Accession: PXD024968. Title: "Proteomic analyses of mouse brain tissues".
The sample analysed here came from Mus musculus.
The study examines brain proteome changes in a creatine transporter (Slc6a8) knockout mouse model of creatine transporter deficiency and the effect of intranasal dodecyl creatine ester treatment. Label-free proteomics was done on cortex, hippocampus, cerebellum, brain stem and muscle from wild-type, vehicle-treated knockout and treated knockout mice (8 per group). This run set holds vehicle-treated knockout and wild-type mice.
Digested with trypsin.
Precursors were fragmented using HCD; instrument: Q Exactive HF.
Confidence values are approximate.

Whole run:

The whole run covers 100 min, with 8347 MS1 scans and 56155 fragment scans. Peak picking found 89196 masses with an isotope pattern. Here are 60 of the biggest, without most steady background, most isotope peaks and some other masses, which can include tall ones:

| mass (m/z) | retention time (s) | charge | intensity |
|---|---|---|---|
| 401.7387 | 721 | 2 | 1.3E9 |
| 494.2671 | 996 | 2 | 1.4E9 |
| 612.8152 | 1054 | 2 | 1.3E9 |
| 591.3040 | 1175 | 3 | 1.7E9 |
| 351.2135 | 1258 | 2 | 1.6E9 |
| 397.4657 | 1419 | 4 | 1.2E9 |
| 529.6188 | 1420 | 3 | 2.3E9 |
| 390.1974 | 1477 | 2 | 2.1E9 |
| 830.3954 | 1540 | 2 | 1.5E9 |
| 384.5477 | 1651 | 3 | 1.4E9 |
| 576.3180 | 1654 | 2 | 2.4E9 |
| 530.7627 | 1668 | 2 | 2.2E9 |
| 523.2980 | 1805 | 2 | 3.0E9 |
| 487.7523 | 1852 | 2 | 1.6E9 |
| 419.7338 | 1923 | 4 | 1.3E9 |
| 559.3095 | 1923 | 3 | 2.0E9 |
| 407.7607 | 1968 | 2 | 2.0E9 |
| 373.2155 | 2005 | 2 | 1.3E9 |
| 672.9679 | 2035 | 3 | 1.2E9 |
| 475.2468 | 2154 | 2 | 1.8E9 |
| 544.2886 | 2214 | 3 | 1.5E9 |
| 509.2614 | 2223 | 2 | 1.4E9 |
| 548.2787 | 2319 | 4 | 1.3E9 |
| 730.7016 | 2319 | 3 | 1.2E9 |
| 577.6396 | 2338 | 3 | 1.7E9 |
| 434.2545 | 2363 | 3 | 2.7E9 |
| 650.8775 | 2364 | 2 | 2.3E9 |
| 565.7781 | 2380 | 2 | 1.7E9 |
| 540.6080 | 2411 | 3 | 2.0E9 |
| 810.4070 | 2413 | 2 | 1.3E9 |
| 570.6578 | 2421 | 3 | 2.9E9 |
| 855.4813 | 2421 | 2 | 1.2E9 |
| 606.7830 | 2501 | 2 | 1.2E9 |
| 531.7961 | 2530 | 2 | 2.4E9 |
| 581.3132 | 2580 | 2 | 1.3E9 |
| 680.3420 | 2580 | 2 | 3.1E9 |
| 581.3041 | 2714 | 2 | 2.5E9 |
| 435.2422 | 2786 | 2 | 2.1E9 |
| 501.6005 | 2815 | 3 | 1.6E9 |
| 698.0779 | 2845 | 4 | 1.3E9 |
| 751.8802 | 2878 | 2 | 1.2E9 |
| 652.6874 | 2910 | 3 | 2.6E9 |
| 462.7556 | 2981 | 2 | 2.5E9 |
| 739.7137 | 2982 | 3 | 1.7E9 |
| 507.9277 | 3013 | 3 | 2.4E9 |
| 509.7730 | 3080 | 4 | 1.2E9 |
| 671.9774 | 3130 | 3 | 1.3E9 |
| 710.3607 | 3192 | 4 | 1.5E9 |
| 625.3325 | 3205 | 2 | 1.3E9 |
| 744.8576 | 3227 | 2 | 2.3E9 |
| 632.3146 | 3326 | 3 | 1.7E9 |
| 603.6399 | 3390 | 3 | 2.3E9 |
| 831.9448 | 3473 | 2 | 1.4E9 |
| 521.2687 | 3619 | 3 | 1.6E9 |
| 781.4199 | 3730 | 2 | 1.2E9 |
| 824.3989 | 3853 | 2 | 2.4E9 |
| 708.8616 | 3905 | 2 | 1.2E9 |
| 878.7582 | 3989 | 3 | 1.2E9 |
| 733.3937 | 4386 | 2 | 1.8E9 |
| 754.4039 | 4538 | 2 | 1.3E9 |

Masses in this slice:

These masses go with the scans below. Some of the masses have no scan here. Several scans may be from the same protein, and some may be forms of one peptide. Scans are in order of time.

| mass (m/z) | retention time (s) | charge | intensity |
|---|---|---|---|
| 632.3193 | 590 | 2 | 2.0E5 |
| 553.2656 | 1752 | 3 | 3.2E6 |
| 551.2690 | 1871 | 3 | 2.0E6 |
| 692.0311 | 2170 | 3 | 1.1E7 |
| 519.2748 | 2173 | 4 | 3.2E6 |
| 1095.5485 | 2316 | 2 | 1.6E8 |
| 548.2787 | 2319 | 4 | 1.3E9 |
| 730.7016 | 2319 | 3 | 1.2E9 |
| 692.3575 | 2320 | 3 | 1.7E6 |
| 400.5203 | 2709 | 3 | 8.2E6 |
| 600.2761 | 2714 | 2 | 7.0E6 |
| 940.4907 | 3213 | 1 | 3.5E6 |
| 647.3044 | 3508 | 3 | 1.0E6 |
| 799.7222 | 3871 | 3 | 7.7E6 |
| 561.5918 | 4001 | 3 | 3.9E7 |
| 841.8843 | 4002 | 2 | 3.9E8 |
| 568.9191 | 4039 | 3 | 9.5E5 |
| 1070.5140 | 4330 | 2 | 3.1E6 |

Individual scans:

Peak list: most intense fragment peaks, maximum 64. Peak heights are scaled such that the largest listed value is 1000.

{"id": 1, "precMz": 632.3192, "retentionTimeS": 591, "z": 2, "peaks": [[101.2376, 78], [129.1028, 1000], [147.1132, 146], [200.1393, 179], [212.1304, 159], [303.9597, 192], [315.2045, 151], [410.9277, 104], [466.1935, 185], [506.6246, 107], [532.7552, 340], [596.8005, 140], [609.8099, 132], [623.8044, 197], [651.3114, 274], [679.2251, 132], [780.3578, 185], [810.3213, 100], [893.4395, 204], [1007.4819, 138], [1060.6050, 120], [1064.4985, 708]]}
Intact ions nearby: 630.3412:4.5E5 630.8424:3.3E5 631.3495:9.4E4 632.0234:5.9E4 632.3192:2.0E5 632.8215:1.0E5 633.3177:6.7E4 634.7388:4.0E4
Fragment assignments:
466.1935: y(3)
651.3114: y(4)
780.3578: y(5)
893.4395: y(6)
1007.4819: y(7)
1064.4985: y(8)
532.7552: y(8)(2+)
596.8005: y(9)(2+)
200.1393: b(2)
623.8044: prec-NH3(2+)
Best match: AKGNLEK[Carbamidomethyl]MC[Carbamidomethyl]R
Match confidence: more likely than not
From: Myosin-4 (Myh4, Q5SX39) (or a close relative), if the peptide is right

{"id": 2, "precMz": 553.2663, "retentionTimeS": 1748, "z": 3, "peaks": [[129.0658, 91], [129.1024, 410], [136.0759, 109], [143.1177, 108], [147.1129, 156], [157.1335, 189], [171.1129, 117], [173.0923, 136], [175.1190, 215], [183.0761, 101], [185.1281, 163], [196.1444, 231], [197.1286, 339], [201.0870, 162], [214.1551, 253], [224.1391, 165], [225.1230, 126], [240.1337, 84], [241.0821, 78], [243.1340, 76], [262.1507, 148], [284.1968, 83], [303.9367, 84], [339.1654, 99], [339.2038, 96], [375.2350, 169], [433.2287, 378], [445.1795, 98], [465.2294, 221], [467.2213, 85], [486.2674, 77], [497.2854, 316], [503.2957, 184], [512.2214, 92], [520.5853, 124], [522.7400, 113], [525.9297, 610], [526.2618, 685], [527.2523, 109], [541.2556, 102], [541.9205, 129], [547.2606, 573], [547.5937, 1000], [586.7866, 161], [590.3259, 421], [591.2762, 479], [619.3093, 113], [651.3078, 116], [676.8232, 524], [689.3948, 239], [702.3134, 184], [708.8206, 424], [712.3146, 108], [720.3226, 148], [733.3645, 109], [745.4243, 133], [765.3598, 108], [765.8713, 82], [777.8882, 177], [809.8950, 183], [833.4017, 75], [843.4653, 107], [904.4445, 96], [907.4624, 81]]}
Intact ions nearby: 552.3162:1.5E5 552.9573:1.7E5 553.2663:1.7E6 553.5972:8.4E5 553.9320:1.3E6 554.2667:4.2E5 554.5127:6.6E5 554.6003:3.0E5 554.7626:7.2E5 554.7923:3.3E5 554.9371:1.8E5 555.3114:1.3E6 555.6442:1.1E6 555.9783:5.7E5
Fragment assignments:
175.1190: y(1)
262.1507: y(2)
375.2350: y(3)
503.2957: y(4)
590.3259: y(5)
689.3948: y(6)
907.4624: y(8)
522.7400: y(9)(2+)
586.7866: y(10)(2+)
651.3078: y(11)(2+)
708.8206: y(12)(2+)
765.3598: y(13)(2+)
486.2674: y(4)-NH3
843.4653: y(8)-CH4SO
619.3093: y(11)-CH4SO(2+)
676.8232: y(12)-CH4SO(2+)
733.3645: y(13)-CH4SO(2+)
224.1391: b(2)-H2O
225.1230: b(2)-NH3
339.1654: b(3)-H2O
214.1551: a(2)
547.2606: prec-H2O(3+)
547.5937: prec-NH3(3+)
Best match: QLDEKDAM[Oxidation]VSQLSR with a sodium ion in place of a proton (+21.982 Da) (unlocalised)
Match confidence: highly likely
From: Myosin-4 (Myh4, Q5SX39)

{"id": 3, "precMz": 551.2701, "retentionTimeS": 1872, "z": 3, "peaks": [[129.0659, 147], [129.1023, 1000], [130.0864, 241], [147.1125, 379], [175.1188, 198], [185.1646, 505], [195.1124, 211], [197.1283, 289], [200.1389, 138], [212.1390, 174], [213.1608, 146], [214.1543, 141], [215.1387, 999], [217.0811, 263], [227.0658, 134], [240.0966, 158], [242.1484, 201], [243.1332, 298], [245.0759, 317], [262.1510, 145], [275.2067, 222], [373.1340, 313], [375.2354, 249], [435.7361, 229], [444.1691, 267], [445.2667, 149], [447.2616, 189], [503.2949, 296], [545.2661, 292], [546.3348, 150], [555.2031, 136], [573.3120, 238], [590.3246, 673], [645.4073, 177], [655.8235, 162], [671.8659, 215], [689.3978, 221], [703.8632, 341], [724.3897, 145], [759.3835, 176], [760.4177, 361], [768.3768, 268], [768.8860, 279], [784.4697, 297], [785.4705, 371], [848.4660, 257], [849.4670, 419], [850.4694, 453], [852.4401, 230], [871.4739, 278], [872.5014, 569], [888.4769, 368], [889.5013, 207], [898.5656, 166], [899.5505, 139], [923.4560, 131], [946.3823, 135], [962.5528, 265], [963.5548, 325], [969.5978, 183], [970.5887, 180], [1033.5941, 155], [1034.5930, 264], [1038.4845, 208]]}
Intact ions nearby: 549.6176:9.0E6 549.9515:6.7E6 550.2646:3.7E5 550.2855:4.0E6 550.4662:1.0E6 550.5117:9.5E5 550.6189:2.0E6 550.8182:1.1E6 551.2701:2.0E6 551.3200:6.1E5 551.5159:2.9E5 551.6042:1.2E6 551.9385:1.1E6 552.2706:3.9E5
Relative to scan 2, this peptide measures about 5.99 Da lighter. Shared peaks include that scan's y(1), y(2), y(3), y(4), y(5) and y(6).
Fragment assignments:
175.1188: y(1)
262.1510: y(2)
375.2354: y(3)
503.2949: y(4)
590.3246: y(5)
689.3978: y(6)
852.4401: y(7)
923.4560: y(8)
1038.4845: y(9)
242.1484: b(2)
946.3823: b(8)-NH3
214.1543: a(2)
545.2661: prec-H2O(3+)
Best match: QLDEKDAM[Dioxidation]VSQLSR
Match confidence: highly likely
From: Myosin-4 (Myh4, Q5SX39)

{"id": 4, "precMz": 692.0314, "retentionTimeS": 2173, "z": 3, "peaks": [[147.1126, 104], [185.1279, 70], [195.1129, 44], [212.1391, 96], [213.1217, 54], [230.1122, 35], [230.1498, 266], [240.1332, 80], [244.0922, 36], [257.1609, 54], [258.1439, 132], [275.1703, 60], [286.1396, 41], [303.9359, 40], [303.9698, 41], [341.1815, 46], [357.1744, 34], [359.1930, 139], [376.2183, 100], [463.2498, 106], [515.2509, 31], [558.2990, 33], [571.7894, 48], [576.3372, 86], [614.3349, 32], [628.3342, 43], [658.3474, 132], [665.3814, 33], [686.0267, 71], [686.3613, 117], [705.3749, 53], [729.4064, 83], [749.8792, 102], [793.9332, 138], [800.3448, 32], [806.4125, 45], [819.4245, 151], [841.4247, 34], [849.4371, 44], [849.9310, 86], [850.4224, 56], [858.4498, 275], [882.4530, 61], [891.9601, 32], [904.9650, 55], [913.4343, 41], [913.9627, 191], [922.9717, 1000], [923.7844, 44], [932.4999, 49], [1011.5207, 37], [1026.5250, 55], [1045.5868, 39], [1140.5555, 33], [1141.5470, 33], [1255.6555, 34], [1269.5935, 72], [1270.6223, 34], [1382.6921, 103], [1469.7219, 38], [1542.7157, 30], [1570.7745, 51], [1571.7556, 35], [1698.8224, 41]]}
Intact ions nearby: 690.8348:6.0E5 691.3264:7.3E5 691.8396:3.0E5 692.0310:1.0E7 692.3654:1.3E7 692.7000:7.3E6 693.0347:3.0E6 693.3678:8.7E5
Fragment assignments:
147.1126: y(1)
275.1703: y(2)
376.2183: y(3)
463.2498: y(4)
576.3372: y(5)
705.3749: y(6)
819.4245: y(7)
932.4999: y(8)
1045.5868: y(9)
665.3814: y(11)(2+)
729.4064: y(12)(2+)
793.9332: y(13)(2+)
858.4498: y(14)(2+)
922.9717: y(15)(2+)
658.3474: y(16)(3+)
230.1498: b(2)
359.1930: b(3)
515.2509: b(8)(2+)
571.7894: b(9)(2+)
1255.6555: b(10)
628.3342: b(10)(2+)
749.8792: b(12)(2+)
806.4125: b(13)(2+)
849.9310: b(14)(2+)
257.1609: y(2)-H2O
258.1439: y(2)-NH3
849.4371: y(14)-H2O(2+)
913.9627: y(15)-H2O(2+)
212.1391: b(2)-H2O
213.1217: b(2)-NH3
341.1815: b(3)-H2O
841.4247: b(14)-NH3(2+)
891.9601: b(15)-NH3(2+)
686.0267: prec-H2O(3+)
686.3613: prec-NH3(3+)
230.1122: TQ internal
244.0922: NE internal
357.1744: INE internal
Best match: TKEEEQQRLINELSTQK
Match confidence: almost certain
From: Myosin-4 (Myh4, Q5SX39)

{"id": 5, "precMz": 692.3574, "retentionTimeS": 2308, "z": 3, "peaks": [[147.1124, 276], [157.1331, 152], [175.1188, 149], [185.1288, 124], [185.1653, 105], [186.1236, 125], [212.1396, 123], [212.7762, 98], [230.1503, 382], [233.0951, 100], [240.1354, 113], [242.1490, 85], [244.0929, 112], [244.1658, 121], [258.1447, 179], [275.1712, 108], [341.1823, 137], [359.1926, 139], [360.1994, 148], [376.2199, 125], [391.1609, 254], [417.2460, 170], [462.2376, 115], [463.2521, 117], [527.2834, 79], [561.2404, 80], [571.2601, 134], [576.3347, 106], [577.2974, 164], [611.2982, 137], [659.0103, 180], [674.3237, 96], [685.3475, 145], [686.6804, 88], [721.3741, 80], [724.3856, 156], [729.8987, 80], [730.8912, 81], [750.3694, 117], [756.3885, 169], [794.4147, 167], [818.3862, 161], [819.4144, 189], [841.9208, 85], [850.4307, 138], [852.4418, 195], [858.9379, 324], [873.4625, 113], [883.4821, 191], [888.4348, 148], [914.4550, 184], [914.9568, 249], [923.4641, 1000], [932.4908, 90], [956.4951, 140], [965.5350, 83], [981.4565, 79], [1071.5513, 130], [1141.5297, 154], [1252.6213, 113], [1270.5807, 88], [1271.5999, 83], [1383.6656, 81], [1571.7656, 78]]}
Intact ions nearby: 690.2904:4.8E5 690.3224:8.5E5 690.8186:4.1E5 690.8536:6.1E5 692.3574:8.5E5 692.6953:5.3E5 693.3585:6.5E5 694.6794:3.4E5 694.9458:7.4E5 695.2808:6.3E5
Fragment assignments:
147.1124: y(1)
275.1712: y(2)
376.2199: y(3)
463.2521: y(4)
576.3347: y(5)
819.4144: y(7)
932.4908: y(8)
729.8987: y(12)(2+)
794.4147: y(13)(2+)
858.9379: y(14)(2+)
923.4641: y(15)(2+)
230.1503: b(2)
359.1926: b(3)
750.3694: b(12)(2+)
850.4307: b(14)(2+)
258.1447: y(2)-NH3
914.4550: y(15)-H2O(2+)
914.9568: y(15)-NH3(2+)
212.1396: b(2)-H2O
341.1823: b(3)-H2O
841.9208: b(14)-NH3(2+)
686.6804: prec-NH3(3+)
244.0929: NE internal
Best match: TKEEEQ[Deamidated]QRLINELSTQK
Match confidence: about even
Other possibilities: TKEEEQQ[Deamidated]RLINELSTQK - about even
Same sequence; the site is what is uncertain.
From: Myosin-4 (Myh4, Q5SX39)

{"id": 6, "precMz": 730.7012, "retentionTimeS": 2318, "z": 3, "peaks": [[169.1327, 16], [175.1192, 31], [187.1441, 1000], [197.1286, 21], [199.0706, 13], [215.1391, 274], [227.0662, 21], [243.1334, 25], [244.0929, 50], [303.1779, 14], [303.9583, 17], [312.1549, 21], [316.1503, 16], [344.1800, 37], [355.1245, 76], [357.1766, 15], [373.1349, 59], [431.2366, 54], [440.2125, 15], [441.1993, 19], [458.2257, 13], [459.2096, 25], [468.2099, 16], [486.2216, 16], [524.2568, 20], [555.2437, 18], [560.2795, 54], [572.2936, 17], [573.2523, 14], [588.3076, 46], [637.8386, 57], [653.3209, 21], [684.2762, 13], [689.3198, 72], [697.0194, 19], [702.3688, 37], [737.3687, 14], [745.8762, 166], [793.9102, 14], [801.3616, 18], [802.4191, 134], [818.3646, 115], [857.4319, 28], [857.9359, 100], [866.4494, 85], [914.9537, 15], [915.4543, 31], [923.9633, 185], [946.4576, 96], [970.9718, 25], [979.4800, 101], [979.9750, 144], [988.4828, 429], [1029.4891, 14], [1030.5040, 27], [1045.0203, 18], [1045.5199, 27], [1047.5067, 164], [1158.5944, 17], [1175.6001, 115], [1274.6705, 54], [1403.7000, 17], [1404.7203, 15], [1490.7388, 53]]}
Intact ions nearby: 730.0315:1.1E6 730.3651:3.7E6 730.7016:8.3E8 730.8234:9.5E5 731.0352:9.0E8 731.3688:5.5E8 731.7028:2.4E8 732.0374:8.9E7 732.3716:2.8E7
Fragment assignments:
175.1192: y(1)
303.1779: y(2)
431.2366: y(3)
560.2795: y(4)
689.3198: y(5)
818.3646: y(6)
946.4576: y(7)
1047.5067: y(8)
524.2568: y(8)(2+)
1175.6001: y(9)
588.3076: y(9)(2+)
1274.6705: y(10)
637.8386: y(10)(2+)
1490.7388: y(12)
745.8762: y(12)(2+)
802.4191: y(13)(2+)
866.4494: y(14)(2+)
923.9633: y(15)(2+)
988.4828: y(16)(2+)
1045.0203: y(17)(2+)
697.0194: y(17)(3+)
215.1391: b(2)
344.1800: b(3)
459.2096: b(4)
572.2936: b(10)(2+)
1029.4891: y(8)-H2O
737.3687: y(12)-NH3(2+)
793.9102: y(13)-NH3(2+)
857.9359: y(14)-NH3(2+)
914.9537: y(15)-H2O(2+)
915.4543: y(15)-NH3(2+)
979.4800: y(16)-H2O(2+)
979.9750: y(16)-NH3(2+)
197.1286: b(2)-H2O
441.1993: b(4)-H2O
187.1441: a(2)
243.1334: LE internal
244.0929: DQ internal
316.1503: SEV internal
355.1245: EDQ-H2O internal
357.1766: DQL internal
373.1349: EDQ internal
458.2257: QLSE internal
486.2216: LEDQ internal
1045.5199: y(17)(2+) M+1
Best match: TLEDQLSEVKTKEEEQQR
Match confidence: almost certain
From: Myosin-4 (Myh4, Q5SX39)

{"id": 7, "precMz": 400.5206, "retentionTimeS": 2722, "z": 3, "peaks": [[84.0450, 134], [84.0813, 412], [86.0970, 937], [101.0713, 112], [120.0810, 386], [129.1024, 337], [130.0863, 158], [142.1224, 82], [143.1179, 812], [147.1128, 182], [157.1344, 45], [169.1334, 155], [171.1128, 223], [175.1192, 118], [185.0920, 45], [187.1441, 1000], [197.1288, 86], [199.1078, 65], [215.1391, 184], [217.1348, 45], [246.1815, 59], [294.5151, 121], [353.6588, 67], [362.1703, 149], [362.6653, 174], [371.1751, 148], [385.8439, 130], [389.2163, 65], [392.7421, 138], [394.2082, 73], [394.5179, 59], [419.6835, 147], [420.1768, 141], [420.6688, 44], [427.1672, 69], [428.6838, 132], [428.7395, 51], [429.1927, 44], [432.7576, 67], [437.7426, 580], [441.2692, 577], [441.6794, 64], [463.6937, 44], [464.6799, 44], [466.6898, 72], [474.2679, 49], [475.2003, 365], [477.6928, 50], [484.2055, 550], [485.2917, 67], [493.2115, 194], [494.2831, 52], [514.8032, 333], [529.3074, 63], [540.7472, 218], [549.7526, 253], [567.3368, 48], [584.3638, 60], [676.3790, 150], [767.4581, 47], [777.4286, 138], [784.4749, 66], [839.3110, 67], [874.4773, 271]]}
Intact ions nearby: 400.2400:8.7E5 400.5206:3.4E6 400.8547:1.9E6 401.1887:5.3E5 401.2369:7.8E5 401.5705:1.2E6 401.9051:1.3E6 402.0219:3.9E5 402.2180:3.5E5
Compared with scan 6, the neutral mass is about 990.54 Da lighter. The peaks in common include scan 6's b(2). Shifted by that mass, divided by the ion's charge: that scan's y(14)(2+) to 371.1751 (y(6)(2+) here), y(16)(2+) to 493.2115 (y(8)(2+) here), y(17)(2+) to 549.7526 (y(9)(2+) here).
Fragment assignments:
147.1128: y(1)
246.1815: y(2)
371.1751: y(6)(2+)
493.2115: y(8)(2+)
549.7526: y(9)(2+)
215.1391: b(2)
129.1024: y(1)-H2O
130.0863: y(1)-NH3
362.1703: y(6)-H2O(2+)
362.6653: y(6)-NH3(2+)
419.6835: y(7)-H2O(2+)
420.1768: y(7)-NH3(2+)
484.2055: y(8)-H2O(2+)
540.7472: y(9)-H2O(2+)
197.1288: b(2)-H2O
187.1441: a(2)
394.5179: prec-H2O(3+)
84.0450: imm. E-H2O
84.0813: imm. K-NH3
86.0970: imm. L/I
101.0713: imm. Q
Best match: TLEDQLSEVK, carrying a calcium ion in place of two protons (+37.947 Da) at an undetermined site
Match confidence: highly likely
From: Myosin-4 (Myh4, Q5SX39)

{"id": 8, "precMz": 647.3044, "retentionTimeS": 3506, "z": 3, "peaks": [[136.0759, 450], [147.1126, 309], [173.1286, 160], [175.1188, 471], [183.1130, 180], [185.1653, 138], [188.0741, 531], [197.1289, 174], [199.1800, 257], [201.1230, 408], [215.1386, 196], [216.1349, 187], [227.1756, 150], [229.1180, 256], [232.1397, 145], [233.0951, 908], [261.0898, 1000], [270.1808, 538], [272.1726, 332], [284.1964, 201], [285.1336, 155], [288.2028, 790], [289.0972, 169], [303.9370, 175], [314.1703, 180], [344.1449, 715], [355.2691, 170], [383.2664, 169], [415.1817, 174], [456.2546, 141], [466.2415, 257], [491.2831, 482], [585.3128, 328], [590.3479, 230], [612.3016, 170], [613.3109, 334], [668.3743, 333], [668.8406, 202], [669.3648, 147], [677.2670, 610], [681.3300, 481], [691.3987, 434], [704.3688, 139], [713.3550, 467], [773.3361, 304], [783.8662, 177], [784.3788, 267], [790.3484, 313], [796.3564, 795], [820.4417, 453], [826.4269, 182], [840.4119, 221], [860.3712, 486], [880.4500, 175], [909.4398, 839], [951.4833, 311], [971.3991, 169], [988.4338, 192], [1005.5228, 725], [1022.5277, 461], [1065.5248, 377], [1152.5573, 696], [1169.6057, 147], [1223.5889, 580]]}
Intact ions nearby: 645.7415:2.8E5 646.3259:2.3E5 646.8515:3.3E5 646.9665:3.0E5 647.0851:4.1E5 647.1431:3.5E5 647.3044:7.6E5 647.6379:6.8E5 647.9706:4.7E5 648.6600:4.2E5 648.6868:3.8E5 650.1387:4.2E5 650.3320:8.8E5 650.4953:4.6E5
Fragment assignments:
147.1126: y(1)
491.2831: y(4)
590.3479: y(5)
691.3987: y(6)
820.4417: y(7)
951.4833: y(8)
1065.5248: y(9)
1152.5573: y(10)
1223.5889: y(11)
612.3016: y(11)(2+)
668.8406: y(12)(2+)
783.8662: y(14)(2+)
840.4119: y(15)(2+)
261.0898: b(2)
201.1230: y(2)-NH3
233.0951: a(2)
344.1449: IDD internal
415.1817: DDLA internal
Best match: MEIDDLASNMETVSK[Carboxymethyl]AK
Match confidence: more likely than not
From: Myosin-4 (Myh4, Q5SX39), if the peptide is right

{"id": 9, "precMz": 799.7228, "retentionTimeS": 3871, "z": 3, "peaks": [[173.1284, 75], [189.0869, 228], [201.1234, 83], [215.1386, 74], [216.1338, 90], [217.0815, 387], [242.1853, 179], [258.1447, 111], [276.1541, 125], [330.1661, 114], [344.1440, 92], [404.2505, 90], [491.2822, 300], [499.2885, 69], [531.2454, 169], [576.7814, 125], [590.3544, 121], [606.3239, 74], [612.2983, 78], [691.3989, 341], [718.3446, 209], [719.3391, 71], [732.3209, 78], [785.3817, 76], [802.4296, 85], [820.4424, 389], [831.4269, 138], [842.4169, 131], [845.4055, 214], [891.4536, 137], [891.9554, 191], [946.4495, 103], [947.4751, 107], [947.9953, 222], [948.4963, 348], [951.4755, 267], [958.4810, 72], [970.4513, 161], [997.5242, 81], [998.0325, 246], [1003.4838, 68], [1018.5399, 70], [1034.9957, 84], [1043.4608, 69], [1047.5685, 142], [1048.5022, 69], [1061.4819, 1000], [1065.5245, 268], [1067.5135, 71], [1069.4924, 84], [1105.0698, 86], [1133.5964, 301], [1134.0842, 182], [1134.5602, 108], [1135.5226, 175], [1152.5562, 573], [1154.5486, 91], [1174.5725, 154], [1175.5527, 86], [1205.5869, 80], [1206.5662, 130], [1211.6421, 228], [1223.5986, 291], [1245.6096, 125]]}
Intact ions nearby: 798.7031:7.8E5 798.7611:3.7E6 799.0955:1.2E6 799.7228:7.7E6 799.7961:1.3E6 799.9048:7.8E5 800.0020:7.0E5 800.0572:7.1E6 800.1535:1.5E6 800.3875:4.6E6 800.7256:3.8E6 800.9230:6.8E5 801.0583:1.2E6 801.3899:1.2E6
Fragment assignments:
276.1541: y(2)
404.2505: y(3)
491.2822: y(4)
590.3544: y(5)
691.3989: y(6)
820.4424: y(7)
951.4755: y(8)
1065.5245: y(9)
1152.5562: y(10)
576.7814: y(10)(2+)
1223.5986: y(11)
612.2983: y(11)(2+)
970.4513: y(17)(2+)
217.0815: b(2)
330.1661: b(3)
718.3446: b(6)
831.4269: b(7)
946.4495: b(8)
1061.4819: b(9)
531.2454: b(9)(2+)
1174.5725: b(10)
1245.6096: b(11)
258.1447: y(2)-H2O
802.4296: y(7)-H2O
1048.5022: y(9)-NH3
1135.5226: y(10)-NH3
1205.5869: y(11)-H2O
1206.5662: y(11)-NH3
1043.4608: b(9)-H2O
189.0869: a(2)
173.1284: TV-CO internal
201.1234: TV internal
216.1338: SK internal
242.1853: LK internal
344.1440: IDD internal
Best match: SELKMEIDDLASNMETVSKAK[Carboxymethyl]
Match confidence: about even
Other possibilities: SELKMEIDDLASNMETVSK[Carboxymethyl]AK - less likely
Same sequence; the site is what is uncertain.
From: Myosin-4 (Myh4, Q5SX39), if the peptide is right

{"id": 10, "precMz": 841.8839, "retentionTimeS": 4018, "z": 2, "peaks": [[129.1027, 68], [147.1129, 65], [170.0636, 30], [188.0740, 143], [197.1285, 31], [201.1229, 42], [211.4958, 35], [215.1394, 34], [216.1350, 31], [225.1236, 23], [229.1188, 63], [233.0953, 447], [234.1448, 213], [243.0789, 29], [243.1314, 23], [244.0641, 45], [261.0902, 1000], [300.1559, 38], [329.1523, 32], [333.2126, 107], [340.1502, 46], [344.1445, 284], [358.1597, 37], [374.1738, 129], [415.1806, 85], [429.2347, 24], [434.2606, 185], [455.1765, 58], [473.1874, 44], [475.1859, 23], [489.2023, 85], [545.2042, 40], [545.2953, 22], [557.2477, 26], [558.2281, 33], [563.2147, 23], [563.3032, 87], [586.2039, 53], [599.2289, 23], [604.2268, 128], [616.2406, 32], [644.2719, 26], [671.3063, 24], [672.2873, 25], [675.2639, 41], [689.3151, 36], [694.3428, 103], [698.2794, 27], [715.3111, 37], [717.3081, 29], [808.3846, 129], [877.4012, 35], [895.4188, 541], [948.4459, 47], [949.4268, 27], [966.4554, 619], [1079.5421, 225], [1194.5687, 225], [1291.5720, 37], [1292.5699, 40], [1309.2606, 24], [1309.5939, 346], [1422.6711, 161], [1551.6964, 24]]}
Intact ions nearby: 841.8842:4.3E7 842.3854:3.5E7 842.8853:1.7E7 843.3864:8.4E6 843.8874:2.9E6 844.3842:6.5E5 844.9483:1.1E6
Fragment assignments:
147.1129: y(1)
234.1448: y(2)
333.2126: y(3)
434.2606: y(4)
563.3032: y(5)
694.3428: y(6)
808.3846: y(7)
895.4188: y(8)
966.4554: y(9)
1079.5421: y(10)
1194.5687: y(11)
1309.5939: y(12)
1422.6711: y(13)
261.0902: b(2)
374.1738: b(3)
489.2023: b(4)
604.2268: b(5)
717.3081: b(6)
129.1027: y(1)-H2O
216.1350: y(2)-H2O
545.2953: y(5)-H2O
877.4012: y(8)-H2O
948.4459: y(9)-H2O
949.4268: y(9)-NH3
1291.5720: y(12)-H2O
1292.5699: y(12)-NH3
243.0789: b(2)-H2O
233.0953: a(2)
689.3151: a(6)
201.1229: TV internal
215.1394: EI-CO internal
225.1236: EI-H2O internal
229.1188: ID internal
243.1314: EI internal
300.1559: DLA internal
340.1502: EID-H2O internal
344.1445: IDD internal
358.1597: EID internal
415.1806: DDLA internal
473.1874: EIDD internal
Best match: MEIDDLASNMETVSK
Match confidence: almost certain
From: Myosin-4 (Myh4, Q5SX39)

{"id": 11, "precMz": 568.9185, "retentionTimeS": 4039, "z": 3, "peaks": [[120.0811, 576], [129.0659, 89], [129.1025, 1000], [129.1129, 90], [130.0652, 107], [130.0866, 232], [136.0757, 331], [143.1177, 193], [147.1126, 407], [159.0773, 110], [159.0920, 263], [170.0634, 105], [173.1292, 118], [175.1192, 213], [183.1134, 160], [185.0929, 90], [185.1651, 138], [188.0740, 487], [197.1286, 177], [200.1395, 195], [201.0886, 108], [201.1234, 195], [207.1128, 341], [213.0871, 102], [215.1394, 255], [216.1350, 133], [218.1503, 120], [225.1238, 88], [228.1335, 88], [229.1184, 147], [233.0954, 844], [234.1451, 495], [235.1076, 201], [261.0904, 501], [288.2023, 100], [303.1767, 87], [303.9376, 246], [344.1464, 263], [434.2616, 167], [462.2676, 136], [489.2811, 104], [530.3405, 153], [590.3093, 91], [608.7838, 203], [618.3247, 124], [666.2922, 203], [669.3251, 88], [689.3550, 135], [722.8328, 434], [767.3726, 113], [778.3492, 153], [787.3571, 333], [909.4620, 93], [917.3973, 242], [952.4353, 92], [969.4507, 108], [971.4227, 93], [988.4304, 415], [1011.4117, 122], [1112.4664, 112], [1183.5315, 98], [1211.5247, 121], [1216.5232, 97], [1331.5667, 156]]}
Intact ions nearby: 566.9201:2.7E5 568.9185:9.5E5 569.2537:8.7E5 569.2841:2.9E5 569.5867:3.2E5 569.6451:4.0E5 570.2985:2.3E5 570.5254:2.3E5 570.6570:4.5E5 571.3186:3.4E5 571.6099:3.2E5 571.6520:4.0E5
Compared with scan 10, the neutral mass is about 21.98 Da heavier. Recurring here: scan 10's b(2), y(1), y(2) and y(4). Shifted by that mass: scan 10's y(8) to 917.3973, y(9) to 988.4304, y(12) to 1331.5667.
Fragment assignments:
147.1126: y(1)
234.1451: y(2)
434.2616: y(4)
917.3973: y(8)
988.4304: y(9)
608.7838: y(11)(2+)
1331.5667: y(12)
666.2922: y(12)(2+)
722.8328: y(13)(2+)
787.3571: y(14)(2+)
261.0904: b(2)
129.1025: y(1)-H2O
130.0866: y(1)-NH3
216.1350: y(2)-H2O
778.3492: y(14)-H2O(2+)
971.4227: b(9)-H2O
233.0954: a(2)
344.1464: IDD internal
Best match: MEIDDLASNMETVSK, carrying a sodium ion in place of a proton (+21.982 Da) at an undetermined site
Match confidence: highly likely
From: Myosin-4 (Myh4, Q5SX39)

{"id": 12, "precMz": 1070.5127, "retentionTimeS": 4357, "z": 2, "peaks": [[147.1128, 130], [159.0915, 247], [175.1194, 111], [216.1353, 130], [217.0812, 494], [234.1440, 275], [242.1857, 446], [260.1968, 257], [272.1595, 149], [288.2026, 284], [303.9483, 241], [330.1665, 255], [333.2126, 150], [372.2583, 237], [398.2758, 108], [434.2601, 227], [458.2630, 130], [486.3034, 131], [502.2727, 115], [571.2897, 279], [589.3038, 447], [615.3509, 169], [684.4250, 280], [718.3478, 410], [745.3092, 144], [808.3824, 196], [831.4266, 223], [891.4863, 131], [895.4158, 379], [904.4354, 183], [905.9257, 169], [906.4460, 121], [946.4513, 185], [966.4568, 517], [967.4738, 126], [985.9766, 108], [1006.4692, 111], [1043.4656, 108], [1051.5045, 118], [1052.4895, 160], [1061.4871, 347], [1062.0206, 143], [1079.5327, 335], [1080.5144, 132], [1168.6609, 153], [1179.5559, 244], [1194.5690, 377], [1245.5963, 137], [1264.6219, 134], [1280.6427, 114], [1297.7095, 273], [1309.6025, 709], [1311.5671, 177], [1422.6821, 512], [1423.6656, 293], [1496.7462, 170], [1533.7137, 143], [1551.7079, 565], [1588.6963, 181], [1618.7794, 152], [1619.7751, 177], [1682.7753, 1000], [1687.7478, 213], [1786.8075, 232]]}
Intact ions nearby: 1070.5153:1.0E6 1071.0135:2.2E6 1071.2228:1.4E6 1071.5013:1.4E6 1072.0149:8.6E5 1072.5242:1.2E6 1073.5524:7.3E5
Compared with scan 10, the neutral mass is about 457.26 Da heavier. Recurring here: scan 10's y(4), y(7), y(8), y(9), y(10), y(11), y(12) and y(13). Moved by the same mass: that scan's b(2) to 718.3478 (b(6) here), b(3) to 831.4266 (b(7) here), b(4) to 946.4513 (b(8) here), b(5) to 1061.4871 (b(9) here).
Fragment assignments:
147.1128: y(1)
234.1440: y(2)
333.2126: y(3)
434.2601: y(4)
808.3824: y(7)
895.4158: y(8)
966.4568: y(9)
1079.5327: y(10)
1194.5690: y(11)
1309.6025: y(12)
1422.6821: y(13)
1551.7079: y(14)
1682.7753: y(15)
905.9257: y(16)(2+)
217.0812: b(2)
330.1665: b(3)
458.2630: b(4)
589.3038: b(5)
718.3478: b(6)
831.4266: b(7)
946.4513: b(8)
1061.4871: b(9)
1245.5963: b(11)
216.1353: y(2)-H2O
1533.7137: y(14)-H2O
571.2897: b(5)-H2O
1043.4656: b(9)-H2O
242.1857: LK internal
272.1595: LAS internal
Best match: SELKMEIDDLASNMETVSK
Match confidence: almost certain
From: Myosin-4 (Myh4, Q5SX39)

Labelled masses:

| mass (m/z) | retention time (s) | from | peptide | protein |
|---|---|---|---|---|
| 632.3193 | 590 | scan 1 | AKGNLEK[Carbamidomethyl]MC[Carbamidomethyl]R (uncertain) | Myh4 (or a close relative), if the peptide is right |
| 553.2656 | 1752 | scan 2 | QLDEKDAM[Oxidation]VSQLSR + a sodium ion in place of a proton (+21.982 Da) (site open) | Myh4 |
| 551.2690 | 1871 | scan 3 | QLDEKDAM[Dioxidation]VSQLSR | Myh4 |
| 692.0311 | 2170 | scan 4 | TKEEEQQRLINELSTQK | Myh4 |
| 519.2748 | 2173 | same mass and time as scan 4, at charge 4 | TKEEEQQRLINELSTQK | Myh4 |
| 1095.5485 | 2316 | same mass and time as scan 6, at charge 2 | TLEDQLSEVKTKEEEQQR | Myh4 |
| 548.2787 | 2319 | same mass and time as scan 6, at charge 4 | TLEDQLSEVKTKEEEQQR | Myh4 |
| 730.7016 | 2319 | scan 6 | TLEDQLSEVKTKEEEQQR | Myh4 |
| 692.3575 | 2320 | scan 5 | TKEEEQ[Deamidated]QRLINELSTQK (site uncertain) | Myh4 |
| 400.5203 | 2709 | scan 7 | TLEDQLSEVK with a calcium ion in place of two protons (+37.947 Da); the site is not settled | Myh4 |
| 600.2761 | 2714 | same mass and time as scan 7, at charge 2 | TLEDQLSEVK with a calcium ion in place of two protons (+37.947 Da); the site is not settled | Myh4 |
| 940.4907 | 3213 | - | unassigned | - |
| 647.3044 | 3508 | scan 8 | MEIDDLASNMETVSK[Carboxymethyl]AK (uncertain) | Myh4, if the peptide is right |
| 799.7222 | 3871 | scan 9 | SELKMEIDDLASNMETVSKAK[Carboxymethyl] (uncertain) | Myh4, if the peptide is right |
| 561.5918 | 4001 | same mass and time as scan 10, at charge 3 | MEIDDLASNMETVSK | Myh4 |
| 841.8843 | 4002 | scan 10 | MEIDDLASNMETVSK | Myh4 |
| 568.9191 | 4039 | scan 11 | MEIDDLASNMETVSK + a sodium ion in place of a proton (+21.982 Da) (site open) | Myh4 |
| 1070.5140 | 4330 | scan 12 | SELKMEIDDLASNMETVSK | Myh4 |

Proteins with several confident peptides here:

- Scans 2, 3, 4, 5, 6, 7, 10, 11 and 12: 6 peptides of Myosin-4 (Myh4, Q5SX39). These scans cover residues 1226-1244, 1255-1281 and 1294-1307 of its 1939 residues. Scans 1, 8 and 9 may belong here too.